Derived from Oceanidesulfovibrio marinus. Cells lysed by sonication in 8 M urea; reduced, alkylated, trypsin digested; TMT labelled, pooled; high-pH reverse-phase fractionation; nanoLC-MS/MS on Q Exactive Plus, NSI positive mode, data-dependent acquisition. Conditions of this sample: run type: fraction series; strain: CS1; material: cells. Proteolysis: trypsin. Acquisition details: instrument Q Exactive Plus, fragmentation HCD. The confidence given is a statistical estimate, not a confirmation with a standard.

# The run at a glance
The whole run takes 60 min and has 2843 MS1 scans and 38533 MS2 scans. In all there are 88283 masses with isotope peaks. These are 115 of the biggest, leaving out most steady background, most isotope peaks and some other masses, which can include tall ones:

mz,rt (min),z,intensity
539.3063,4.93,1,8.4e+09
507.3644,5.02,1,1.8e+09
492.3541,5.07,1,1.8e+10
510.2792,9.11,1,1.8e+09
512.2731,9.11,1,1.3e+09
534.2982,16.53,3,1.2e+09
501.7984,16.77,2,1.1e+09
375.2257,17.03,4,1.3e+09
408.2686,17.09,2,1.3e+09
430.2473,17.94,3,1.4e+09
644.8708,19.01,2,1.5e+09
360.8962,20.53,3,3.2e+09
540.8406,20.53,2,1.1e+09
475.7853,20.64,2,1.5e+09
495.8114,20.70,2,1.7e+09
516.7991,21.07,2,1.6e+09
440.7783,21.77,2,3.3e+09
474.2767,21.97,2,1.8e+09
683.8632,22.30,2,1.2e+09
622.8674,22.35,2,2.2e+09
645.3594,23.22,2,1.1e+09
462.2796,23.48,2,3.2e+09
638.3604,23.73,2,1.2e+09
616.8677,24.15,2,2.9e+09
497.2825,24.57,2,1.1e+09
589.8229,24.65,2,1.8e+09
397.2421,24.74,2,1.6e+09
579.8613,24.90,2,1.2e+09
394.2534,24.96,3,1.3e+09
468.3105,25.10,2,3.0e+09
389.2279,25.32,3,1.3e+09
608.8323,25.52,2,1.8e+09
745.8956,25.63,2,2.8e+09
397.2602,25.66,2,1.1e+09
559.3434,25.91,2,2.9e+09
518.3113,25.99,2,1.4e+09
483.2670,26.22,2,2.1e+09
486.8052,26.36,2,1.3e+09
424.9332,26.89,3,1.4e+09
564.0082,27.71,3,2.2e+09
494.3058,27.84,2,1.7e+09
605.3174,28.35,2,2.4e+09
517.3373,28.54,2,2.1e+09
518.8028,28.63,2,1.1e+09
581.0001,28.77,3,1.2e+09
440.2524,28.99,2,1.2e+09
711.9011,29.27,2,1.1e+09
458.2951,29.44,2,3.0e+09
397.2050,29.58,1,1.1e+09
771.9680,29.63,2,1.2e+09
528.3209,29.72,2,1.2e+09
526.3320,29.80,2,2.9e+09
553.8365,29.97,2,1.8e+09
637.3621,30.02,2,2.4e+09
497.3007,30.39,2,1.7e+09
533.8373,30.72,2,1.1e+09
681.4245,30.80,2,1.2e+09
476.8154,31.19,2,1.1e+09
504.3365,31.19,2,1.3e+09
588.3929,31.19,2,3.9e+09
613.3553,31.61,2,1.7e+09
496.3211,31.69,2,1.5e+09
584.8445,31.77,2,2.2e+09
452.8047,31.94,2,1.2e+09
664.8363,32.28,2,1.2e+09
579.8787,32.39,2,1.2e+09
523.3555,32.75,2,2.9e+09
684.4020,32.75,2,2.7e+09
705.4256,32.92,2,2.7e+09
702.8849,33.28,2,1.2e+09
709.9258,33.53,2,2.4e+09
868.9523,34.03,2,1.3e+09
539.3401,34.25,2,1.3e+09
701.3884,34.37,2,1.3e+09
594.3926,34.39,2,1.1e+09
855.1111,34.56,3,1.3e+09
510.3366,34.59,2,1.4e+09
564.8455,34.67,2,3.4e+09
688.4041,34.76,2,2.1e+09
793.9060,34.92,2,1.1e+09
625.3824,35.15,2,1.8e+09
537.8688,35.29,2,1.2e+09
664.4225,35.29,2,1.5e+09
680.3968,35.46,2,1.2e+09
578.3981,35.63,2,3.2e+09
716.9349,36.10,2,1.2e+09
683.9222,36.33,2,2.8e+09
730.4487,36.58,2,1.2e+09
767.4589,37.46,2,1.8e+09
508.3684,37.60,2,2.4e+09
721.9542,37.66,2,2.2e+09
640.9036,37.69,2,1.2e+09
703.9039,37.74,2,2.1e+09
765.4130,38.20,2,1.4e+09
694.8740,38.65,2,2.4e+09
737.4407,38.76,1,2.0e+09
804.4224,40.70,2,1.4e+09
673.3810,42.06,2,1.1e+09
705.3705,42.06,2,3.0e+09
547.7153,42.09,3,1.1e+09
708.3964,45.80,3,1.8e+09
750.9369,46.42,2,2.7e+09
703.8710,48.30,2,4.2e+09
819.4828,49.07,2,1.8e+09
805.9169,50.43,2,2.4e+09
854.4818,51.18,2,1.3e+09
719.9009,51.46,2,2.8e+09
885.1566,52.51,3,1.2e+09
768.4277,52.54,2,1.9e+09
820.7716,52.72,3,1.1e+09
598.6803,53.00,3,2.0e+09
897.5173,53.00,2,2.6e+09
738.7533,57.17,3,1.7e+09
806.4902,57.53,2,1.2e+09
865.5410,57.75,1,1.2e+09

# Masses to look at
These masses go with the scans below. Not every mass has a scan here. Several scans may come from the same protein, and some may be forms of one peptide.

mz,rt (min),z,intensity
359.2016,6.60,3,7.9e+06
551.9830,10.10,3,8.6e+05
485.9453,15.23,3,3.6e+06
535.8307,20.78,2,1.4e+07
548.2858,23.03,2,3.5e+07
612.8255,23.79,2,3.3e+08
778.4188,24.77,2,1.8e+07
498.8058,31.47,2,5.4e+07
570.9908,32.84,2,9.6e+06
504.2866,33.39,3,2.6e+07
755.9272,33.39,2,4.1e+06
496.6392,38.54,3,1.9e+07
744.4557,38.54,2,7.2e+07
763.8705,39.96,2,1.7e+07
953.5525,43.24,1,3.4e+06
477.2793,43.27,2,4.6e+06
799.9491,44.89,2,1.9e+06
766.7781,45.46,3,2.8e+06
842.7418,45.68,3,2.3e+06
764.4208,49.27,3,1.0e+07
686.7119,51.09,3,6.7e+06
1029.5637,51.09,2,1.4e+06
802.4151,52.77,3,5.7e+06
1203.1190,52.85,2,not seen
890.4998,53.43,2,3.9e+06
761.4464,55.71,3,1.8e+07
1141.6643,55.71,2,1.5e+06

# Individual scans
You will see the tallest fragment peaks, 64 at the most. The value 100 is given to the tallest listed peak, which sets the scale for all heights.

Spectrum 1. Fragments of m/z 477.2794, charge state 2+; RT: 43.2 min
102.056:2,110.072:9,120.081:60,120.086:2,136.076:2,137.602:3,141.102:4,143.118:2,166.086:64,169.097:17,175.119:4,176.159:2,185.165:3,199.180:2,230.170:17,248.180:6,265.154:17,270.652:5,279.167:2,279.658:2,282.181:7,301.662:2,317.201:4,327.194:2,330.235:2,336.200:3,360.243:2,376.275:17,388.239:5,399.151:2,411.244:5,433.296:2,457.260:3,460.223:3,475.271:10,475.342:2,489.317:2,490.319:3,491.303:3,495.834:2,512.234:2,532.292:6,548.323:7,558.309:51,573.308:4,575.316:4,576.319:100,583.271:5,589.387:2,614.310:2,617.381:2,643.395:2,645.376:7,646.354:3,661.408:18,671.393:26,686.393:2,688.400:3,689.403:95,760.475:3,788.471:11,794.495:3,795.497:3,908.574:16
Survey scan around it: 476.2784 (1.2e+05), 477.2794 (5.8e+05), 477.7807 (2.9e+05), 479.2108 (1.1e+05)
Peak assignments: [(166.086, "y1 +F"), (265.154, "y2 +V"), (317.201, "b1 +[TMT6plex]-S"), (388.239, "b2 +A"), (475.271, "b3 +S"), (576.319, "b4 +T"), (689.403, "b5 +L"), (788.471, "b6 +V"), (457.260, "b3-H2O"), (558.309, "b4-H2O"), (671.393, "b5-H2O"), (360.243, "a2"), (548.323, "a4"), (661.408, "a5"), (760.475, "a6"), (120.081, "imm. F"), (230.170, "intact tag")]
Candidate: [TMT6plex]-SASTLVF (0.98)
Source protein: uroporphyrinogen-III C-methyltransferase (cobA, A0ABX6NLR4)

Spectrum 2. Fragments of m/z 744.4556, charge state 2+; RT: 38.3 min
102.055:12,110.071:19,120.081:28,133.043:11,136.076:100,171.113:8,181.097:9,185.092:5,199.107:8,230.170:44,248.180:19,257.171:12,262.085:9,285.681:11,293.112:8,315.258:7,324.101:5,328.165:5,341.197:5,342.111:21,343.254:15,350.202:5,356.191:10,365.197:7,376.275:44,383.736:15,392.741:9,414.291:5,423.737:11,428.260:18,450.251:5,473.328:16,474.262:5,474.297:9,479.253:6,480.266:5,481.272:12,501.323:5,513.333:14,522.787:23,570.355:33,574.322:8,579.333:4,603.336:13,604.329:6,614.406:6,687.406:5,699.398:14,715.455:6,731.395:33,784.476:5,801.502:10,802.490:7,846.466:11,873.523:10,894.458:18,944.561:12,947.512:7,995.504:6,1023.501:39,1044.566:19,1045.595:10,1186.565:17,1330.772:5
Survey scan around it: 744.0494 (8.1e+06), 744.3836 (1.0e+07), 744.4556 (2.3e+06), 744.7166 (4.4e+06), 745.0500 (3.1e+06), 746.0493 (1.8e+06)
Peak assignments: [(376.275, "y1 +K[TMT6plex]"), (801.502, "y6"), (343.254, "b1 +[TMT6plex]-L"), (414.291, "b2 +A"), (574.322, "b3 +C[Carbamidomethyl]"), (687.406, "b4 +I"), (784.476, "y6-NH3"), (392.741, "y6-NH3++"), (315.258, "a1"), (133.043, "imm. C(cam)"), (230.170, "intact tag")]
Candidate: [TMT6plex]-LAC[Carbamidomethyl]IGPVTAK[TMT6plex] (0.90)
Source protein: uroporphyrinogen-III C-methyltransferase (cobA, A0ABX6NLR4)
Likely interfering peptide: [TMT6plex]-LMEQYEYPTFEGHK[TMT6plex], charge 3, m/z 744.05; its peaks: b2 474.297, y2 513.333, y3 570.355, b3 603.336, y4 699.398, b4 731.395, y5 846.466, b5 894.458, y6 947.512, b6 1023.501, y7 1044.566, b7 1186.565

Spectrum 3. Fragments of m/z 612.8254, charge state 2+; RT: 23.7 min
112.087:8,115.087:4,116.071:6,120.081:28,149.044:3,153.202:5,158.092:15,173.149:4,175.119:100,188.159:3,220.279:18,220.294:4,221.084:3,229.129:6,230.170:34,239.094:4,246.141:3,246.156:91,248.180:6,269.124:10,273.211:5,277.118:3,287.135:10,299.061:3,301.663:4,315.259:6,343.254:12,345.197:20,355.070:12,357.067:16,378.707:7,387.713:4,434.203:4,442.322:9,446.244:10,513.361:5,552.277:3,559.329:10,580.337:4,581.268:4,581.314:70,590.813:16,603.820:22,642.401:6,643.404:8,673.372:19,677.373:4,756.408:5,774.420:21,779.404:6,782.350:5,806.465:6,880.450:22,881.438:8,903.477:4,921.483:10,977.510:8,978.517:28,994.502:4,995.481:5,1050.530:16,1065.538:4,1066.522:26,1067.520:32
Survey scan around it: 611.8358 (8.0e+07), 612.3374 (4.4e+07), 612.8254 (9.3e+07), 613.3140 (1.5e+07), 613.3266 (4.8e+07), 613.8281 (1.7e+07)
Peak assignments: [(175.119, "y1 +R"), (552.277, "y4 +TFE"), (779.404, "y6 +LN"), (880.450, "y7 +T"), (345.197, "b1 +[TMT6plex]-D"), (446.244, "b2 +T"), (559.329, "b3 +L"), (673.372, "b4 +N"), (774.420, "b5 +T"), (921.483, "b6 +F"), (1050.530, "b7 +E"), (158.092, "y1-NH3"), (287.135, "y2-NH3"), (434.203, "y3-NH3"), (756.408, "b5-H2O"), (903.477, "b6-H2O"), (603.820, "precursor-H2O++"), (112.087, "imm. R-NH3"), (120.081, "imm. F"), (230.170, "intact tag")]
Candidate: [TMT6plex]-DTLNTFER (0.99)
Source protein: uroporphyrinogen-III C-methyltransferase (cobA, A0ABX6NLR4)
Likely interfering peptide: [TMT6plex]-IVAEYGDAR, charge 2, m/z 611.84; its peaks: y2 246.156, b2 442.322, b3 513.361, y5 581.268, b4 642.401, b7 977.510

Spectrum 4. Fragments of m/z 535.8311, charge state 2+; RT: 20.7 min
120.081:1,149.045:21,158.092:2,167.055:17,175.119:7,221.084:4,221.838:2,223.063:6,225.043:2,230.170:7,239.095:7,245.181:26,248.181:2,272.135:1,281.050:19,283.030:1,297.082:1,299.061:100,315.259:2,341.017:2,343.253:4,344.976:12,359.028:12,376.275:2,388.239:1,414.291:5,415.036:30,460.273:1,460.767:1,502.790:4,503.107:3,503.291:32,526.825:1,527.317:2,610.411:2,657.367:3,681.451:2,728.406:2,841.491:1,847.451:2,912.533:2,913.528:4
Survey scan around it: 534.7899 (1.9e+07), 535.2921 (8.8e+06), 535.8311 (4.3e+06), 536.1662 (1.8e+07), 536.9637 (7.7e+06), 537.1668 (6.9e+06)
Peak assignments: [(175.119, "y1 +R"), (657.367, "y6"), (728.406, "y7 +A"), (343.253, "b1 +[TMT6plex]-L"), (414.291, "b2 +A"), (610.411, "b4 +PV"), (681.451, "b5 +A"), (158.092, "y1-NH3"), (272.135, "y2-NH3"), (315.259, "a1"), (526.825, "precursor-H2O++"), (527.317, "precursor-NH3++"), (230.170, "intact tag")]
Candidate: [TMT6plex]-LAPVATNR (0.85); none of these (0.15)
Source protein: DUF4892 domain-containing protein (E8L03_16110, A0ABX6NL45)

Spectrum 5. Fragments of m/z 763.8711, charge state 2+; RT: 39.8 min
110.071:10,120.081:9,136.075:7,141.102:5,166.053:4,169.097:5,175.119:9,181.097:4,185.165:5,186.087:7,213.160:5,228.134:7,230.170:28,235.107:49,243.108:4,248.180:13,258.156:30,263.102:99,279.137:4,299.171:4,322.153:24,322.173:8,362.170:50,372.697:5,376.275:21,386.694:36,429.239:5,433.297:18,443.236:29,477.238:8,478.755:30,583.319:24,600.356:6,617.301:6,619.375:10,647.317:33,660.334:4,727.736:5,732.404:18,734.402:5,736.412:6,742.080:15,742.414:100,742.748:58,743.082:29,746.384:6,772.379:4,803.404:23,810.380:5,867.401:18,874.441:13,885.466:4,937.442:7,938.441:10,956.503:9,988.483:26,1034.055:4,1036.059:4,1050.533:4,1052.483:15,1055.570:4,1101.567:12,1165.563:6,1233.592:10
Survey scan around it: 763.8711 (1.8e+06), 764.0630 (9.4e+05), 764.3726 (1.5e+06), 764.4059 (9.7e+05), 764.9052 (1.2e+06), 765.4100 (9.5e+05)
Peak assignments: no assignments
Candidate: unidentified

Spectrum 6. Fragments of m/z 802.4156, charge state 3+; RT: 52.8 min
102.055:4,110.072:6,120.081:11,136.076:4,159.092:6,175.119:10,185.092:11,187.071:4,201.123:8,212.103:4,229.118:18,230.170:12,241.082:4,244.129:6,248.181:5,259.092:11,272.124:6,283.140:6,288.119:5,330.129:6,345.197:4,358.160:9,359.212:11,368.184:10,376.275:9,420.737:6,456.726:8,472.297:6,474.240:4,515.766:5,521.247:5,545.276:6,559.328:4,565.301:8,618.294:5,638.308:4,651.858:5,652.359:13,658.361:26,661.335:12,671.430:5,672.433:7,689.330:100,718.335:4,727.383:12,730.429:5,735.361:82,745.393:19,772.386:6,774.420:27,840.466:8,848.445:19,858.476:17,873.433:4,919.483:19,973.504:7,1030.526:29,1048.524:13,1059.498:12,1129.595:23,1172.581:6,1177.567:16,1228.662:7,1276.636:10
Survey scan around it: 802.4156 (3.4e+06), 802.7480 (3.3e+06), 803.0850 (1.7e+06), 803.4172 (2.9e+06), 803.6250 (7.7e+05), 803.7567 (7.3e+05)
Peak assignments: [(175.119, "y1 +R"), (638.308, "y5"), (735.361, "y6 +P"), (368.184, "y6++"), (848.445, "y7 +L"), (919.483, "y8 +A"), (1048.524, "y9 +E"), (1177.567, "y10 +E"), (1276.636, "y11 +V"), (359.212, "b1 +[TMT6plex]-E"), (545.276, "b3 +EG"), (658.361, "b4 +I"), (745.393, "b5 +S"), (858.476, "b6 +L"), (973.504, "b7 +N[Deamidated]"), (1030.526, "b8 +G"), (1129.595, "b9 +V"), (1228.662, "b10 +V"), (718.335, "y6-NH3"), (515.766, "y9-H2O++"), (727.383, "b5-H2O"), (840.466, "b6-H2O"), (187.071, "int. EG"), (201.123, "int. IS"), (212.103, "int. PN"), (229.118, "int. LN[Deamidated]"), (241.082, "int. EE-H2O"), (259.092, "int. EE"), (272.124, "int. N[Deamidated]GV"), (283.140, "int. PNA"), (330.129, "int. EEA"), (358.160, "int. VEE"), (102.055, "imm. E"), (120.081, "imm. F"), (230.170, "intact tag")]
Candidate: [TMT6plex]-EEGISLN[Deamidated]GVVEEALPNAMFR (0.99)
Source protein: Translation initiation factor IF-1 (infA, A0A6P1ZG19)

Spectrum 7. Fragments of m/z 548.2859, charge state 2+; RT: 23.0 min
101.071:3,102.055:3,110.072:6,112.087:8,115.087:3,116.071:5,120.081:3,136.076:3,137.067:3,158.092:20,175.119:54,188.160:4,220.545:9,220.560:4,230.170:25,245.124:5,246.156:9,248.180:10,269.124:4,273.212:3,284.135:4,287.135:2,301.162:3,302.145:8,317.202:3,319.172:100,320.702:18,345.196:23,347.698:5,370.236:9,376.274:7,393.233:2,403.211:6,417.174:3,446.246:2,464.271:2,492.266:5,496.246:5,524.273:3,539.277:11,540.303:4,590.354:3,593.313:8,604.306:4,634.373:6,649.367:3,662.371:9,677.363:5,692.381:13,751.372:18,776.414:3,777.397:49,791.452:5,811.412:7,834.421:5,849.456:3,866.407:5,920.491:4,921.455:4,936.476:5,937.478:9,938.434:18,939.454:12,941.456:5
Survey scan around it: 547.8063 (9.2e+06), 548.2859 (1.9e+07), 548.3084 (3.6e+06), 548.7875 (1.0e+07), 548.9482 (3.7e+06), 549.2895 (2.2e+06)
Peak assignments: [(175.119, "y1 +R"), (319.172, "y3 +GS"), (604.306, "y6 +GID"), (751.372, "y7 +F"), (345.196, "b1 +[TMT6plex]-D"), (492.266, "b2 +F"), (662.371, "b4 +GI"), (777.397, "b5 +D"), (834.421, "b6 +G"), (921.455, "b7 +S"), (158.092, "y1-NH3"), (245.124, "y2-NH3"), (301.162, "y3-H2O"), (302.145, "y3-NH3"), (417.174, "y4-NH3"), (317.202, "a1"), (464.271, "a2"), (634.373, "a4"), (539.277, "precursor-H2O++"), (112.087, "imm. R-NH3"), (120.081, "imm. F"), (230.170, "intact tag")]
Candidate: [TMT6plex]-DFGIDGSR (0.85); none of these (0.15)
Source protein: DUF4892 domain-containing protein (E8L03_16110, A0ABX6NL45)
Likely interfering peptide: [TMT6plex]-SEFVVER, charge 2, m/z 547.81; its peaks: b2 446.246, b3 593.313, y5 649.367, b4 692.381, b5 791.452, b6 920.491

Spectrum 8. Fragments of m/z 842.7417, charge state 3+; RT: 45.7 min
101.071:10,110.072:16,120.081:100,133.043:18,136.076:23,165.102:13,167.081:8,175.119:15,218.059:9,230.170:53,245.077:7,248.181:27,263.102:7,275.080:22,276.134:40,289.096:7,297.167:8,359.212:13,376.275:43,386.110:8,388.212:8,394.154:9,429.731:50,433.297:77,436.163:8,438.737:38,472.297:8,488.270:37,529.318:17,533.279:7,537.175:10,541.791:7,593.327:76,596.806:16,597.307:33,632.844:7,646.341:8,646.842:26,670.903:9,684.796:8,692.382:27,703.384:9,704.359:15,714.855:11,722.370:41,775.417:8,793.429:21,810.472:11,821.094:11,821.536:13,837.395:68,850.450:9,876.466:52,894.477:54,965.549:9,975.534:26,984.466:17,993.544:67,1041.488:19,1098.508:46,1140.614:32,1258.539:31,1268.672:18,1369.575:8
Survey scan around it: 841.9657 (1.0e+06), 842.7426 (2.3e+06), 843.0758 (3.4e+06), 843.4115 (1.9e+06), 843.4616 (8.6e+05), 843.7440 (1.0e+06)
Peak assignments: [(376.275, "y1 +K[TMT6plex]"), (433.297, "y2 +G"), (593.327, "y3 +C[Carbamidomethyl]"), (297.167, "y3++"), (722.370, "y4 +E"), (837.395, "y5 +D"), (984.466, "y6 +F"), (1041.488, "y7 +G"), (1098.508, "y8 +G"), (1258.539, "y9 +C[Carbamidomethyl]"), (359.212, "b1 +[TMT6plex]-E"), (472.297, "b2 +L"), (529.318, "b3 +G"), (692.382, "b4 +Y"), (793.429, "b5 +T"), (894.477, "b6 +T"), (993.544, "b7 +V"), (1140.614, "b8 +F"), (1268.672, "b9 +Q"), (704.359, "y4-H2O"), (1369.575, "y10-NH3"), (684.796, "y10-H2O++"), (775.417, "b5-H2O"), (876.466, "b6-H2O"), (975.534, "b7-H2O"), (965.549, "a7"), (218.059, "int. C[Carbamidomethyl]G"), (245.077, "int. DE"), (263.102, "int. FD"), (275.080, "int. C[Carbamidomethyl]GG"), (276.134, "int. FQ"), (289.096, "int. QC[Carbamidomethyl]"), (436.163, "int. FQC[Carbamidomethyl]"), (101.071, "imm. Q"), (120.081, "imm. F"), (133.043, "imm. C(cam)"), (136.076, "imm. Y"), (230.170, "intact tag")]
Candidate: [TMT6plex]-ELGYTTVFQC[Carbamidomethyl]GGFDEC[Carbamidomethyl]GK[TMT6plex] (0.99)
Source protein: DUF4892 domain-containing protein (E8L03_16110, A0ABX6NL45)

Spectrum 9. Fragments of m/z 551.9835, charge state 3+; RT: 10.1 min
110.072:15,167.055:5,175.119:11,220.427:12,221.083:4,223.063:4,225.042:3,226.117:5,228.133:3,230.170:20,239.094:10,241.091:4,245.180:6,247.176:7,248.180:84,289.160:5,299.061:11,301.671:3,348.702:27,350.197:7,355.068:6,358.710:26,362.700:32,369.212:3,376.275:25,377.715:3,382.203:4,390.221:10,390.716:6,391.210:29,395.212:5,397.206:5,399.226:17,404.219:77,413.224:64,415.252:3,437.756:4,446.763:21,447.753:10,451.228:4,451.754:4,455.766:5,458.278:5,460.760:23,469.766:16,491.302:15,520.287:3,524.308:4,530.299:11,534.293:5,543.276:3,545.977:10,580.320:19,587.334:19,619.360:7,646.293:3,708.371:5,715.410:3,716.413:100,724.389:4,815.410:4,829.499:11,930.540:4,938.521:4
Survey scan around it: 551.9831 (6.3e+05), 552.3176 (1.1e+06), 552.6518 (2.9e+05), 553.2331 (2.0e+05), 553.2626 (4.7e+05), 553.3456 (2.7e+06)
Peak assignments: [(376.275, "y1 +K[TMT6plex]"), (491.302, "y2 +D"), (619.360, "y3 +Q"), (716.413, "y4 +P"), (358.710, "y4++"), (829.499, "y5 +L"), (415.252, "y5++"), (930.540, "y6 +T"), (587.334, "b4"), (724.389, "b5 +H"), (362.700, "b5++"), (413.224, "b6++ +T"), (938.521, "b7 +L"), (469.766, "b7++"), (301.671, "y3-NH3++"), (350.197, "y4-NH3++"), (404.219, "b6-H2O++"), (460.760, "b7-H2O++"), (545.977, "precursor-H2O+++"), (226.117, "int. PQ"), (110.072, "imm. H"), (230.170, "intact tag")]
Candidate: K[TMT6plex]GGDHTLPQDK[TMT6plex] (0.70); [TMT6plex]-KGGDHTLPQDK[TMT6plex] (0.25)
The peaks do not settle the modification site.
Source protein: uroporphyrinogen-III C-methyltransferase (cobA, A0ABX6NLR4)

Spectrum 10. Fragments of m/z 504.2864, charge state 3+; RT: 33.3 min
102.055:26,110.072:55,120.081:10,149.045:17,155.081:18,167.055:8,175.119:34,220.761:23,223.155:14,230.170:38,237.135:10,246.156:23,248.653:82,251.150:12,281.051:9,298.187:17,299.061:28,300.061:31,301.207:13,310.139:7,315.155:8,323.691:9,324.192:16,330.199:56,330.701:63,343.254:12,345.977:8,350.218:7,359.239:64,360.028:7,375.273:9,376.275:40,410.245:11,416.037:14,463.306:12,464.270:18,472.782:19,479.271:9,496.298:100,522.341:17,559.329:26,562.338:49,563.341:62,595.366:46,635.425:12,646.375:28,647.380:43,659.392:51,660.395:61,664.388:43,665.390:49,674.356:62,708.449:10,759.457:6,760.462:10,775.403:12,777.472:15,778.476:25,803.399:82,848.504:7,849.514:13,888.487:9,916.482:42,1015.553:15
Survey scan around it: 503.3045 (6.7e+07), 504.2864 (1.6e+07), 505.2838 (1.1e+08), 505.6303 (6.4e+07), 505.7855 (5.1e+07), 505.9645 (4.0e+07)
Peak assignments: [(175.119, "y1 +R"), (246.156, "y2 +A"), (359.239, "y3 +I"), (496.298, "y4 +H"), (248.653, "y4++"), (595.366, "y5 +V"), (298.187, "y5++"), (708.449, "y6 +L"), (343.254, "b1 +[TMT6plex]-L"), (559.329, "b3 +TD"), (674.356, "b4 +D"), (803.399, "b5 +E"), (916.482, "b6 +L"), (1015.553, "b7 +V"), (479.271, "y4-NH3"), (410.245, "y7-H2O++"), (775.403, "a5"), (888.487, "a6"), (350.218, "int. LVH"), (102.055, "imm. E"), (110.072, "imm. H"), (230.170, "intact tag")]
Candidate: [TMT6plex]-LTDDELVHIAR (0.99)
Source protein: Histone-lysine N-methyltransferase (E8L03_14670, A0ABX6NHI6)
Likely interfering peptide: [TMT6plex]-AYVTLAPGEK[TMT6plex], charge 3, m/z 502.97; its peaks: y1 376.275, b2 464.270, y3 562.338, b3 563.341, y4 659.392, b4 664.388, b5 777.472, b6 848.504

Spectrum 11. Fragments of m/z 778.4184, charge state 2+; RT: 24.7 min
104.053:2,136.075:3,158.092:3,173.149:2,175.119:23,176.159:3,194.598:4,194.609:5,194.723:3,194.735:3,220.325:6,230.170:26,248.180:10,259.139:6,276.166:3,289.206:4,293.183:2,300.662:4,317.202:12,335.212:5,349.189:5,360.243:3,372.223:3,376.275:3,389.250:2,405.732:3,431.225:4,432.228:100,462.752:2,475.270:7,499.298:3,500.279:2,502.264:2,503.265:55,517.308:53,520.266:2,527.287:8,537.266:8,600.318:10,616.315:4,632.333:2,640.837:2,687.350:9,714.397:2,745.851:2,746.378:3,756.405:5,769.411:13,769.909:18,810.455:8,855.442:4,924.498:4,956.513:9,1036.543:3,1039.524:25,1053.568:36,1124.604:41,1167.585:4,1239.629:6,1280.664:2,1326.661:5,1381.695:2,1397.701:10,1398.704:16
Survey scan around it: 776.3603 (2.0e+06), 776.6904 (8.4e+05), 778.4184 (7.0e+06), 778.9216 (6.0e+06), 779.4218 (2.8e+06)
Peak assignments: [(175.119, "y1 +R"), (276.166, "y2 +T"), (389.250, "y3 +L"), (517.308, "y4 +Q"), (632.333, "y5 +D"), (746.378, "y6 +N"), (956.513, "y8 +PL"), (1053.568, "y9 +P"), (527.287, "y9++"), (1124.604, "y10 +A"), (1239.629, "y11 +D"), (317.202, "b1 +[TMT6plex]-S"), (432.228, "b2 +D"), (503.265, "b3 +A"), (600.318, "b4 +P"), (810.455, "b6 +PL"), (924.498, "b7 +N"), (1039.524, "b8 +D"), (1167.585, "b9 +Q"), (1280.664, "b10 +L"), (158.092, "y1-NH3"), (259.139, "y2-NH3"), (372.223, "y3-NH3"), (499.298, "y4-H2O"), (500.279, "y4-NH3"), (1036.543, "y9-NH3"), (289.206, "a1"), (475.270, "a3"), (769.411, "precursor-H2O++"), (769.909, "precursor-NH3++"), (537.266, "int. PPLND"), (230.170, "intact tag")]
Candidate: [TMT6plex]-SDAPPLNDQLTR (0.99)
Source protein: Glycosyltransferase family 9 protein (E8L03_04190, A0ABX6NEZ8)

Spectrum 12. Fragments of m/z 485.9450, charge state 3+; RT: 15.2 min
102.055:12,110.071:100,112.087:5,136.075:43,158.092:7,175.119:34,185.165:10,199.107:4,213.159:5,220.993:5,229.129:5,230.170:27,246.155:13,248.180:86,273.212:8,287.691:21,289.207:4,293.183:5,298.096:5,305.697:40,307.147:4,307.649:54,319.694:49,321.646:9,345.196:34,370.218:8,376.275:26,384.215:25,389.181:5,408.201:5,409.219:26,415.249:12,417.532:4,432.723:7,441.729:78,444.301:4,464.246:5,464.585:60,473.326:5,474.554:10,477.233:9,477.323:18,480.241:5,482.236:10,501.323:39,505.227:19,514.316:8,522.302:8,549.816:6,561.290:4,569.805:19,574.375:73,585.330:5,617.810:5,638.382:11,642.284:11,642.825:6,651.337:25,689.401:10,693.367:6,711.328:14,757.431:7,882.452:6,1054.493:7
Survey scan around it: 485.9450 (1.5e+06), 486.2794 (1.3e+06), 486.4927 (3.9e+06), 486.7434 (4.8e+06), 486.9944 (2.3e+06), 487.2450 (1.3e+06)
Peak assignments: [(376.275, "y1 +K[TMT6plex]"), (477.323, "y2 +T"), (574.375, "y3 +P"), (287.691, "y3++"), (689.401, "y4 +D"), (444.301, "b2 +[TMT6plex]-IT"), (501.323, "b3 +G"), (638.382, "b4 +H"), (319.694, "b4++"), (384.215, "b5++ +E"), (882.452, "b6 +D"), (441.729, "b6++"), (432.723, "b6-H2O++"), (473.326, "a3"), (102.055, "imm. E"), (110.071, "imm. H"), (230.170, "intact tag")]
Candidate: [TMT6plex]-ITGHEDPTK[TMT6plex] (0.99)
Source protein: uroporphyrinogen-III C-methyltransferase (cobA, A0ABX6NLR4)

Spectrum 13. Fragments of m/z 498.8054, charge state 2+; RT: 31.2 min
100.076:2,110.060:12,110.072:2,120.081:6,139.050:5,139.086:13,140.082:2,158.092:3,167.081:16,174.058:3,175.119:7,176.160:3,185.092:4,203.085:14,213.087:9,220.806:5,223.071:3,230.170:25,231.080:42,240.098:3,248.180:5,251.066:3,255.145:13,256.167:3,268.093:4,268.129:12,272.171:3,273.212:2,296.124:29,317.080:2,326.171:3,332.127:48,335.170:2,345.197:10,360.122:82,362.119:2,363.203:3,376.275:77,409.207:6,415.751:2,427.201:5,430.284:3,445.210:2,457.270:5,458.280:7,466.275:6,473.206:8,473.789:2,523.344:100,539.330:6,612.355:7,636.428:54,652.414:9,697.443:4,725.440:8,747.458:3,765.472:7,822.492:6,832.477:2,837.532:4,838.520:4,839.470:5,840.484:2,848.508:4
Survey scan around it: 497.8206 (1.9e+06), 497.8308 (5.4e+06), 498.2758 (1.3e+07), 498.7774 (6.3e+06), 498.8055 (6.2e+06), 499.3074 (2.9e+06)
Peak assignments: [(175.119, "y1 +R"), (272.171, "y2 +P"), (539.330, "y5 +PGL"), (652.414, "y6 +I"), (345.197, "b1 +[TMT6plex]-D"), (458.280, "b2 +I"), (612.355, "b4 +PG"), (725.440, "b5 +L"), (822.492, "b6 +P"), (158.092, "y1-NH3"), (255.145, "y2-NH3"), (430.284, "a2"), (697.443, "a5"), (230.170, "intact tag")]
Candidate: [TMT6plex]-DIPGLPR (0.90)
Source protein: DUF4892 domain-containing protein (E8L03_16110, A0ABX6NL45)

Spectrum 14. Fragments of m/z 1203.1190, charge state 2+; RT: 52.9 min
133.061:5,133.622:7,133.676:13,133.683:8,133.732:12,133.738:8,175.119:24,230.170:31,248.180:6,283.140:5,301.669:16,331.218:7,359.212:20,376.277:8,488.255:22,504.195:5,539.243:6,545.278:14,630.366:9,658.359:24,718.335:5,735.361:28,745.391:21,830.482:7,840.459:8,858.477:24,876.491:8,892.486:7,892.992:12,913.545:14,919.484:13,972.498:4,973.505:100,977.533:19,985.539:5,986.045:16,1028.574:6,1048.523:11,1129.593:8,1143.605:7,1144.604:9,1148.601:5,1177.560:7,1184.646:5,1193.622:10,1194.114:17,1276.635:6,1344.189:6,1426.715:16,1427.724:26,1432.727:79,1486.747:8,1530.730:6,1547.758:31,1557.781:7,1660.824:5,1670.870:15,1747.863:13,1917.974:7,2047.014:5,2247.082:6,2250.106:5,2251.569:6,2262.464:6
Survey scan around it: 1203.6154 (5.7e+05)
The same neutral mass as scan 6, in a different charge state and at about the same time. Shared peaks include scan 6's b7, b9, y1, y6, y8, y9, y10 and y11.
Peak assignments: [(175.119, "y1 +R"), (735.361, "y6"), (919.484, "y8 +AL"), (1048.523, "y9 +E"), (1177.560, "y10 +E"), (1276.635, "y11 +V"), (1432.727, "y13 +GV"), (1547.758, "y14 +N[Deamidated]"), (1660.824, "y15 +L"), (1747.863, "y16 +S"), (1917.974, "y18 +GI"), (2047.014, "y19 +E"), (359.212, "b1 +[TMT6plex]-E"), (488.255, "b2 +E"), (545.278, "b3 +G"), (658.359, "b4 +I"), (745.391, "b5 +S"), (858.477, "b6 +L"), (973.505, "b7 +N[Deamidated]"), (1129.593, "b9 +GV"), (1486.747, "b12 +VEE"), (1557.781, "b13 +A"), (1670.870, "b14 +L"), (718.335, "y6-NH3"), (1530.730, "y14-NH3"), (840.459, "b6-H2O"), (331.218, "a1"), (630.366, "a4"), (830.482, "a6"), (1194.114, "precursor-H2O++"), (283.140, "int. PNA"), (230.170, "intact tag")]
Candidate: [TMT6plex]-EEGISLN[Deamidated]GVVEEALPNAMFR (0.99)
Source protein: Translation initiation factor IF-1 (infA, A0A6P1ZG19)

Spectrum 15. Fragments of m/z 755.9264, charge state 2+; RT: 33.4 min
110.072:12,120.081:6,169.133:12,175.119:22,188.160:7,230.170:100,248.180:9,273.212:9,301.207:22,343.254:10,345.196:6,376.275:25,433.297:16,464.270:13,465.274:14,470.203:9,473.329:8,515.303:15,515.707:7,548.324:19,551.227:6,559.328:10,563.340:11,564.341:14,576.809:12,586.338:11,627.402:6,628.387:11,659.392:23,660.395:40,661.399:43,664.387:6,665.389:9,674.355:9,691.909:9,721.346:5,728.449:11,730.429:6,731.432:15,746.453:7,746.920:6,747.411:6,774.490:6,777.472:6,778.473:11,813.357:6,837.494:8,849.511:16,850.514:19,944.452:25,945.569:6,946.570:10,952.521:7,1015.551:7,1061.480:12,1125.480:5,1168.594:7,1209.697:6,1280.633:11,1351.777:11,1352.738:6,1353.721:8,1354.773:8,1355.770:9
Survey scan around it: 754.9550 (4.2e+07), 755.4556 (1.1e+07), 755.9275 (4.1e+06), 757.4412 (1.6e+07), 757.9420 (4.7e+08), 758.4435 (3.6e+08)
The same neutral mass as scan 10, in a different charge state and at about the same time. Recurring here: scan 10's b1, b3, b4, b7 and y1.
Peak assignments: [(175.119, "y1 +R"), (837.494, "y7"), (952.521, "y8 +D"), (1168.594, "y10 +TD"), (343.254, "b1 +[TMT6plex]-L"), (559.328, "b3 +TD"), (674.355, "b4 +D"), (1015.551, "b7 +ELV"), (576.809, "b8++ +H"), (746.920, "precursor-H2O++"), (747.411, "precursor-NH3++"), (110.072, "imm. H"), (230.170, "intact tag")]
Candidate: [TMT6plex]-LTDDELVHIAR (0.90)
Source protein: Histone-lysine N-methyltransferase (E8L03_14670, A0ABX6NHI6)

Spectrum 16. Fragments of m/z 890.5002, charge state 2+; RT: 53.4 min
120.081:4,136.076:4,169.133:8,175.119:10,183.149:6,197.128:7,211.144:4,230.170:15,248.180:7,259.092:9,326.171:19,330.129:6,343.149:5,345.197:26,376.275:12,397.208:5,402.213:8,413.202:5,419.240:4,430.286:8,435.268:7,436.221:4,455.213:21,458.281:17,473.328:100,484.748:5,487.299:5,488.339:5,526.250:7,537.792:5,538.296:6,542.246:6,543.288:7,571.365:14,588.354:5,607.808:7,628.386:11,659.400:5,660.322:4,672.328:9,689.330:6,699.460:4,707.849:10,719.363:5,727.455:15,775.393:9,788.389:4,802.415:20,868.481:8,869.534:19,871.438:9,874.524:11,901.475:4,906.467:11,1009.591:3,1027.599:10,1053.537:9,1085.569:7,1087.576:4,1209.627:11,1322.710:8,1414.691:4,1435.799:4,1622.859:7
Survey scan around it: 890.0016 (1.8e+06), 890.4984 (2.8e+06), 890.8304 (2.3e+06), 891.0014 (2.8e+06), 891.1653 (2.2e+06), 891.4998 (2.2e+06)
Peak assignments: [(175.119, "y1 +R"), (419.240, "y3 +PF"), (906.467, "y8"), (1053.537, "y9 +F"), (1209.627, "y11 +GV"), (1322.710, "y12 +L"), (1435.799, "y13 +I"), (345.197, "b1 +[TMT6plex]-D"), (458.281, "b2 +I"), (571.365, "b3 +L"), (628.386, "b4 +G"), (727.455, "b5 +V"), (874.524, "b6 +F"), (402.213, "y3-NH3"), (430.286, "a2"), (699.460, "a5"), (120.081, "imm. F"), (230.170, "intact tag")]
Candidate: [TMT6plex]-DILGVFPSTTTPFR (0.99)
Source protein: Methyltransferase type 11 (E8L03_18530, A0ABX6NME0)

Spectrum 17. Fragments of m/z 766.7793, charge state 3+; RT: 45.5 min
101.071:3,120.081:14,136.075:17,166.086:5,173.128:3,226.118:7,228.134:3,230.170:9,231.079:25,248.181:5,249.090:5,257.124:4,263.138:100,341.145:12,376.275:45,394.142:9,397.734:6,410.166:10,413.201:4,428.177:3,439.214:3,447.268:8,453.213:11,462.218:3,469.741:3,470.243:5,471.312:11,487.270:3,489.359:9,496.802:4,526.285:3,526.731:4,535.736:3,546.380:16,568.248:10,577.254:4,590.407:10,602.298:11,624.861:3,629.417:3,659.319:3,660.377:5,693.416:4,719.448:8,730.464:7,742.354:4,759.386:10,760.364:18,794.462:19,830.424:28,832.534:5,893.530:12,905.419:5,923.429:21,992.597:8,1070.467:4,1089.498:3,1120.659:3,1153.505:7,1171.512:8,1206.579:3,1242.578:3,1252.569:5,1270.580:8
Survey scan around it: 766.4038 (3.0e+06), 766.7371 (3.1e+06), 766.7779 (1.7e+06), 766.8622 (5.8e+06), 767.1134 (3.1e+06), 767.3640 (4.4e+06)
Peak assignments: [(376.275, "y1 +K[TMT6plex]"), (489.359, "y2 +I"), (590.407, "y3 +T"), (719.448, "y4 +E"), (832.534, "y5 +L"), (471.312, "b3 +[TMT6plex]-VAA"), (794.462, "b6 +PPE"), (893.530, "b7 +V"), (992.597, "b8 +V"), (1120.659, "b9 +Q"), (101.071, "imm. Q"), (230.170, "intact tag")]
Candidate: [TMT6plex]-VAAPPEVVQQAM[Oxidation]LETIK[TMT6plex] (0.99)
Source protein: Helix-turn-helix transcriptional regulator (E8L03_15300, A0ABX6NKI8)

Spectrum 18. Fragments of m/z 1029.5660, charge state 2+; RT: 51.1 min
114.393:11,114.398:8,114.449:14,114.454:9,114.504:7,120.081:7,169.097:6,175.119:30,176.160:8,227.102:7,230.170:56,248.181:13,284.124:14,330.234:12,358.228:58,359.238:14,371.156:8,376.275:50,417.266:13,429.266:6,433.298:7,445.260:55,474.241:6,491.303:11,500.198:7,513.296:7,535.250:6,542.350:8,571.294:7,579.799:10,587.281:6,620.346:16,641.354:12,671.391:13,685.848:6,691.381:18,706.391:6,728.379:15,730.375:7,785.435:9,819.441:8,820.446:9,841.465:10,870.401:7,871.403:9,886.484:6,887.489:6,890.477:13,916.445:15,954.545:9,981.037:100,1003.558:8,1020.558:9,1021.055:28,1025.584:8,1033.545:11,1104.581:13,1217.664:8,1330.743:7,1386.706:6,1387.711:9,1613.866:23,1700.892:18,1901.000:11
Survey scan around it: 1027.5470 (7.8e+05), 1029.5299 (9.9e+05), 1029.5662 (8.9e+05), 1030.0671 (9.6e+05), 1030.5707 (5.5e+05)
Peak assignments: [(175.119, "y1 +R"), (359.238, "y3 +AI"), (706.391, "y6 +AFE"), (1033.545, "y10"), (1104.581, "y11 +A"), (1217.664, "y12 +L"), (1330.743, "y13 +L"), (1613.866, "y16 +PGE"), (1700.892, "y17 +S"), (358.228, "b1 +[TMT6plex]-Q"), (445.260, "b2 +S"), (728.379, "b5 +PGE"), (841.465, "b6 +L"), (954.545, "b7 +L"), (1025.584, "b8 +A"), (330.234, "a1"), (417.266, "a2"), (1020.558, "precursor-H2O++"), (1021.055, "precursor-NH3++"), (284.124, "int. PGE"), (371.156, "int. SPGE"), (120.081, "imm. F"), (230.170, "intact tag")]
Candidate: [TMT6plex]-QSPGELLAANAAAFEAIR (0.99)
Source protein: Glycosyltransferase family 9 protein (E8L03_04190, A0ABX6NEZ8)

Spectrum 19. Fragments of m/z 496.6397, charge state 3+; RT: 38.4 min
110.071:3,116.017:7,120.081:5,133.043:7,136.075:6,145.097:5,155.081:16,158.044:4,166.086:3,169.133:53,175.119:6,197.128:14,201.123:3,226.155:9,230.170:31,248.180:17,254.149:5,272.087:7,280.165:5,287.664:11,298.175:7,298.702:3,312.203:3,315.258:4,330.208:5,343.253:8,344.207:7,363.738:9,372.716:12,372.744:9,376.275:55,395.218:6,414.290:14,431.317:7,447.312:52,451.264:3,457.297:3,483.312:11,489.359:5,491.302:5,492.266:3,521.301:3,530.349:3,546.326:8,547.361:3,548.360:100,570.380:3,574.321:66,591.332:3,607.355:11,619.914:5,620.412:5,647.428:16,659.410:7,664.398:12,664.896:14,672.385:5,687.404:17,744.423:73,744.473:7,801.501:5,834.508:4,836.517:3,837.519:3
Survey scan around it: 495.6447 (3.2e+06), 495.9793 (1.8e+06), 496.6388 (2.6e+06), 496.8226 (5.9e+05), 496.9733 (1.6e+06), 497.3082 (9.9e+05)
Same neutral mass as scan 2, at another charge and at about the same time. The peaks in common include scan 2's b1, b2, b3, b4, y1 and y6.
Peak assignments: [(376.275, "y1 +K[TMT6plex]"), (447.312, "y2 +A"), (548.360, "y3 +T"), (647.428, "y4 +V"), (744.473, "y5 +P"), (372.744, "y5++"), (801.501, "y6 +G"), (343.253, "b1 +[TMT6plex]-L"), (414.290, "b2 +A"), (574.321, "b3 +C[Carbamidomethyl]"), (687.404, "b4 +I"), (744.423, "b5 +G"), (530.349, "y3-H2O"), (363.738, "y5-H2O++"), (315.258, "a1"), (546.326, "a3"), (659.410, "a4"), (155.081, "int. GP"), (169.133, "int. PV-CO"), (197.128, "int. PV"), (201.123, "int. VT"), (254.149, "int. GPV"), (280.165, "int. PVT-H2O"), (298.175, "int. PVT"), (133.043, "imm. C(cam)"), (230.170, "intact tag")]
Candidate: [TMT6plex]-LAC[Carbamidomethyl]IGPVTAK[TMT6plex] (0.99)
Source protein: uroporphyrinogen-III C-methyltransferase (cobA, A0ABX6NLR4)

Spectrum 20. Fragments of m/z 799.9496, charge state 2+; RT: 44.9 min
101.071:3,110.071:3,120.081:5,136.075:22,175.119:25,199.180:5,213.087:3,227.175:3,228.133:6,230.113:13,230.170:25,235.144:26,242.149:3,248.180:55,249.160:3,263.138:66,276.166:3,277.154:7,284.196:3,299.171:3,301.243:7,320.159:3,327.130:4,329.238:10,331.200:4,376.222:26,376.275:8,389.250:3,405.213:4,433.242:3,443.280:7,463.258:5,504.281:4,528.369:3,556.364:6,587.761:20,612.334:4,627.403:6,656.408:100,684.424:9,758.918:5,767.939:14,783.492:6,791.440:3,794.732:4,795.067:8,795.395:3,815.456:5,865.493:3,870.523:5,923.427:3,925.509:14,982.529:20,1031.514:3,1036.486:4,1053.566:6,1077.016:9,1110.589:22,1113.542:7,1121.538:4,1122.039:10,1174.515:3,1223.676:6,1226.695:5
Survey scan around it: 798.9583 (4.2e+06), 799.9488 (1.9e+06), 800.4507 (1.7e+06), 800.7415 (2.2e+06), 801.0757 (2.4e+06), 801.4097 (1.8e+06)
Peak assignments: [(175.119, "y1 +R"), (276.166, "y2 +T"), (389.250, "y3 +L"), (656.408, "y6 +PGL"), (925.509, "y9 +PGD"), (463.258, "y9++"), (982.529, "y10 +G"), (1053.566, "y11 +A"), (1110.589, "y12 +G"), (1223.676, "y13 +L"), (612.334, "y13++"), (263.138, "b2 +VY"), (376.222, "b3 +L"), (235.144, "a2"), (791.440, "precursor-NH3++"), (199.180, "int. LL-CO"), (213.087, "int. DP"), (227.175, "int. LL"), (242.149, "int. LGA"), (249.160, "int. YL-CO"), (277.154, "int. YL"), (284.196, "int. LLG"), (299.171, "int. LGAG"), (327.130, "int. GPGD"), (136.075, "imm. Y")]
Candidate: VYLLGAGPGDPGLLTR (0.99)
Source protein: uroporphyrinogen-III C-methyltransferase (cobA, A0ABX6NLR4)

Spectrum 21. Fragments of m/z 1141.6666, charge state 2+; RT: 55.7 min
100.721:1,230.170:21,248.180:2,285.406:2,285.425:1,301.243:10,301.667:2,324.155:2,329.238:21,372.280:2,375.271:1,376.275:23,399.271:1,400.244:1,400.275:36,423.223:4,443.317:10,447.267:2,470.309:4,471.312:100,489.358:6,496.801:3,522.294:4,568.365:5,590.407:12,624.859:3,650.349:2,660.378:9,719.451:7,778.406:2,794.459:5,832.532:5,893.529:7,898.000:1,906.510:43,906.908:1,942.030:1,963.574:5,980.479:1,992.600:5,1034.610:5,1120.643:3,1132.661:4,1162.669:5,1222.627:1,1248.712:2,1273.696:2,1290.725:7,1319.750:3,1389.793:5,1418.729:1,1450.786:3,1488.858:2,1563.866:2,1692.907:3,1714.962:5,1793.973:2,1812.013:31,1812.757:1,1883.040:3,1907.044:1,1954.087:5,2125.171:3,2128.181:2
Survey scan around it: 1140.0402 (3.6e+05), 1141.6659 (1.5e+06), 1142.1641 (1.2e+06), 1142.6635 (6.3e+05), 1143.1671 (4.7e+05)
Relative to scan 17, the neutral mass is about 16.00 Da lighter. The peaks in common include scan 17's b6, b7, b8, y1, y2, y3, y4 and y5.
Peak assignments: [(376.275, "y1 +K[TMT6plex]"), (489.358, "y2 +I"), (590.407, "y3 +T"), (719.451, "y4 +E"), (832.532, "y5 +L"), (963.574, "y6 +M"), (1034.610, "y7 +A"), (1162.669, "y8 +Q"), (1290.725, "y9 +Q"), (1389.793, "y10 +V"), (1488.858, "y11 +V"), (1714.962, "y13 +PE"), (1812.013, "y14 +P"), (906.510, "y14++"), (1883.040, "y15 +A"), (942.030, "y15++"), (1954.087, "y16 +A"), (329.238, "b1 +[TMT6plex]-V"), (400.275, "b2 +A"), (471.312, "b3 +A"), (568.365, "b4 +P"), (794.459, "b6 +PE"), (893.529, "b7 +V"), (992.600, "b8 +V"), (1248.712, "b10 +QQ"), (1319.750, "b11 +A"), (1450.786, "b12 +M"), (1563.866, "b13 +L"), (1692.907, "b14 +E"), (1793.973, "b15 +T"), (1907.044, "b16 +I"), (1273.696, "y9-NH3"), (898.000, "y14-NH3++"), (301.243, "a1"), (372.280, "a2"), (443.317, "a3"), (1132.661, "precursor-H2O++"), (324.155, "int. PPE"), (423.223, "int. PPEV"), (522.294, "int. PPEVV"), (650.349, "int. PPEVVQ"), (230.170, "intact tag")]
Candidate: [TMT6plex]-VAAPPEVVQQAMLETIK[TMT6plex] (0.99)
Source protein: Helix-turn-helix transcriptional regulator (E8L03_15300, A0ABX6NKI8)

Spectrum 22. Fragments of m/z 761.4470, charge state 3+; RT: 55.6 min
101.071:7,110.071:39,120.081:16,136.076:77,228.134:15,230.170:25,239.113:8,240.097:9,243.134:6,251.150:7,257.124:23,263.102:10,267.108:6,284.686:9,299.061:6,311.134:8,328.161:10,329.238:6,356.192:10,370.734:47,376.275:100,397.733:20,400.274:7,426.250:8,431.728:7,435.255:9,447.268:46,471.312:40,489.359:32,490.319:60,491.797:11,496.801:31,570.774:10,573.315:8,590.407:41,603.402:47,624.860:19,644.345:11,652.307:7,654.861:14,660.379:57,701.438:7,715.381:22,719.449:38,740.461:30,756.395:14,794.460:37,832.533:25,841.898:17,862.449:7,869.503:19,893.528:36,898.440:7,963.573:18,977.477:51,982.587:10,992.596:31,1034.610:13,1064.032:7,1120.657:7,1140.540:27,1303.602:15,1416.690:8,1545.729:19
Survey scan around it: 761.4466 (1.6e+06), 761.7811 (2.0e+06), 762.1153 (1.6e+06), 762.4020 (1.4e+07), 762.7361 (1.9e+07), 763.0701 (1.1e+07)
Same neutral mass as scan 21, at another charge and at about the same time. The peaks in common include that scan's b8, y1, y2, y3, y4, y5, y6 and y7.
Peak assignments: [(376.275, "y1 +K[TMT6plex]"), (489.359, "y2 +I"), (590.407, "y3 +T"), (719.449, "y4 +E"), (832.533, "y5 +L"), (963.573, "y6 +M"), (1034.610, "y7 +A"), (329.238, "b1 +[TMT6plex]-V"), (400.274, "b2 +A"), (471.312, "b3 +A"), (794.460, "b6 +PPE"), (893.528, "b7 +V"), (992.596, "b8 +V"), (1120.657, "b9 +Q"), (701.438, "y4-H2O"), (328.161, "int. QQA"), (356.192, "int. VQQ"), (101.071, "imm. Q"), (230.170, "intact tag")]
Candidate: [TMT6plex]-VAAPPEVVQQAMLETIK[TMT6plex] (0.99)
Source protein: Helix-turn-helix transcriptional regulator (E8L03_15300, A0ABX6NKI8)
Likely interfering peptide: [TMT6plex]-DVEAAFDYYLEHLNK[TMT6plex], charge 3, m/z 762.40; its peaks: y2 490.319, y3 603.402, b4 644.345, b5 715.381, y4 740.461, b6 862.449, y5 869.503, b7 977.477, y6 982.587, b8 1140.540, b9 1303.602, b10 1416.690, b11 1545.729

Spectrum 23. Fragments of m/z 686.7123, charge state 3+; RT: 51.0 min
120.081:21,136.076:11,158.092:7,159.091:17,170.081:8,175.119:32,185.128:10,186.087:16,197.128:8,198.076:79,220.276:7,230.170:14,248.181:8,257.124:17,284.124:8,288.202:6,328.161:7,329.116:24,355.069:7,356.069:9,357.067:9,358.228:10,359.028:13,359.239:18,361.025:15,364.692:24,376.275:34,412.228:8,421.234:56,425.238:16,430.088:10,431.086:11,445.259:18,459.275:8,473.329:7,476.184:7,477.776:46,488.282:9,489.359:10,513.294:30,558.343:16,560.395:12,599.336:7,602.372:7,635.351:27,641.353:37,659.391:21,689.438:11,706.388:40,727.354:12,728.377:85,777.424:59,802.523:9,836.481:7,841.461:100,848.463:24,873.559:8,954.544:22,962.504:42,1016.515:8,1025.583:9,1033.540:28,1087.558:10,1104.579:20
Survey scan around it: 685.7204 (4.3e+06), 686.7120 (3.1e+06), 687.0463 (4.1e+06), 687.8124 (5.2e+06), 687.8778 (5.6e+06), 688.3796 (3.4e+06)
The same neutral mass as scan 18, in a different charge state and at about the same time. Recurring here: scan 18's b6, b7, b8, y1, y3, y6, y10 and y11.
Peak assignments: [(175.119, "y1 +R"), (288.202, "y2 +I"), (359.239, "y3 +A"), (488.282, "y4 +E"), (635.351, "y5 +F"), (706.388, "y6 +A"), (777.424, "y7 +A"), (848.463, "y8 +A"), (962.504, "y9 +N"), (1033.540, "y10 +A"), (1104.579, "y11 +A"), (358.228, "b1 +[TMT6plex]-Q"), (445.259, "b2 +S"), (599.336, "b4 +PG"), (728.377, "b5 +E"), (841.461, "b6 +L"), (954.544, "b7 +L"), (1025.583, "b8 +A"), (158.092, "y1-NH3"), (1016.515, "y10-NH3"), (1087.558, "y11-NH3"), (185.128, "int. LA"), (186.087, "int. AN"), (257.124, "int. AAN"), (284.124, "int. PGE"), (328.161, "int. AANA"), (120.081, "imm. F"), (230.170, "intact tag")]
Candidate: [TMT6plex]-QSPGELLAANAAAFEAIR (0.99)
Source protein: Glycosyltransferase family 9 protein (E8L03_04190, A0ABX6NEZ8)

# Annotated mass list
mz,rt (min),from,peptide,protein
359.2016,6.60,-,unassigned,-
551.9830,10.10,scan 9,K[TMT6plex]GGDHTLPQDK[TMT6plex] (site uncertain),cobA
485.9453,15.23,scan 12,[TMT6plex]-ITGHEDPTK[TMT6plex],cobA
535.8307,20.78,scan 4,[TMT6plex]-LAPVATNR,DUF4892 domain-containing protein (A0ABX6NL45)
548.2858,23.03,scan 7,[TMT6plex]-DFGIDGSR,DUF4892 domain-containing protein (A0ABX6NL45)
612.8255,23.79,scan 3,[TMT6plex]-DTLNTFER,cobA
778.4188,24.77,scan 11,[TMT6plex]-SDAPPLNDQLTR,Glycosyltransferase family 9 protein (A0ABX6NEZ8)
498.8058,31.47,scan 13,[TMT6plex]-DIPGLPR,DUF4892 domain-containing protein (A0ABX6NL45)
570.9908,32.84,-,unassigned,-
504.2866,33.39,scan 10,[TMT6plex]-LTDDELVHIAR,Histone-lysine N-methyltransferase (A0ABX6NHI6)
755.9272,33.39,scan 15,[TMT6plex]-LTDDELVHIAR,Histone-lysine N-methyltransferase (A0ABX6NHI6)
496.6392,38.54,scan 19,[TMT6plex]-LAC[Carbamidomethyl]IGPVTAK[TMT6plex],cobA
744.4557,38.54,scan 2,[TMT6plex]-LAC[Carbamidomethyl]IGPVTAK[TMT6plex],cobA
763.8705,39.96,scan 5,unassigned,-
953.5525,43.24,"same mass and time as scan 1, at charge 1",[TMT6plex]-SASTLVF,cobA
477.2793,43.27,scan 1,[TMT6plex]-SASTLVF,cobA
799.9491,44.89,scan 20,VYLLGAGPGDPGLLTR,cobA
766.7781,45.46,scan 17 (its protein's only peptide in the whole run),[TMT6plex]-VAAPPEVVQQAM[Oxidation]LETIK[TMT6plex],Helix-turn-helix transcriptional regulator (A0ABX6NKI8) (rests on one peptide)
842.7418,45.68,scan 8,[TMT6plex]-ELGYTTVFQC[Carbamidomethyl]GGFDEC[Carbamidomethyl]GK[TMT6plex],DUF4892 domain-containing protein (A0ABX6NL45)
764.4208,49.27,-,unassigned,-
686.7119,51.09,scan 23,[TMT6plex]-QSPGELLAANAAAFEAIR,Glycosyltransferase family 9 protein (A0ABX6NEZ8)
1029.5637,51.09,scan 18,[TMT6plex]-QSPGELLAANAAAFEAIR,Glycosyltransferase family 9 protein (A0ABX6NEZ8)
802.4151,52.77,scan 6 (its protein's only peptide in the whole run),[TMT6plex]-EEGISLN[Deamidated]GVVEEALPNAMFR,infA (rests on one peptide)
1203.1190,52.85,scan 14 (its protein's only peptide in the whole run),[TMT6plex]-EEGISLN[Deamidated]GVVEEALPNAMFR,infA (rests on one peptide)
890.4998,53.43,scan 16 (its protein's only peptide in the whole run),[TMT6plex]-DILGVFPSTTTPFR,Methyltransferase type 11 (A0ABX6NME0) (rests on one peptide)
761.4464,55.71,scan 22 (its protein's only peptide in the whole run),[TMT6plex]-VAAPPEVVQQAMLETIK[TMT6plex],Helix-turn-helix transcriptional regulator (A0ABX6NKI8) (rests on one peptide)
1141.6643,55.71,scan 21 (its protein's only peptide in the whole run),[TMT6plex]-VAAPPEVVQQAMLETIK[TMT6plex],Helix-turn-helix transcriptional regulator (A0ABX6NKI8) (rests on one peptide)

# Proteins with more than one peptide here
- Scans 1, 2, 3, 9, 12, 19 and 20: 6 peptides of uroporphyrinogen-III C-methyltransferase (cobA, A0ABX6NLR4). These scans cover residues 3-18, 56-66, 141-149, 162-168, 239-246 and 463-472 of its 505 residues.
- Scans 4, 7, 8 and 13: 4 peptides of DUF4892 domain-containing protein (E8L03_16110, A0ABX6NL45). These scans cover residues 35-41, 106-123, 295-302 and 311-318 of its 334 residues.
- Scans 11, 18 and 23: 2 peptides of Glycosyltransferase family 9 protein (E8L03_04190, A0ABX6NEZ8). These scans cover residues 80-97 and 421-432 of its 449 residues.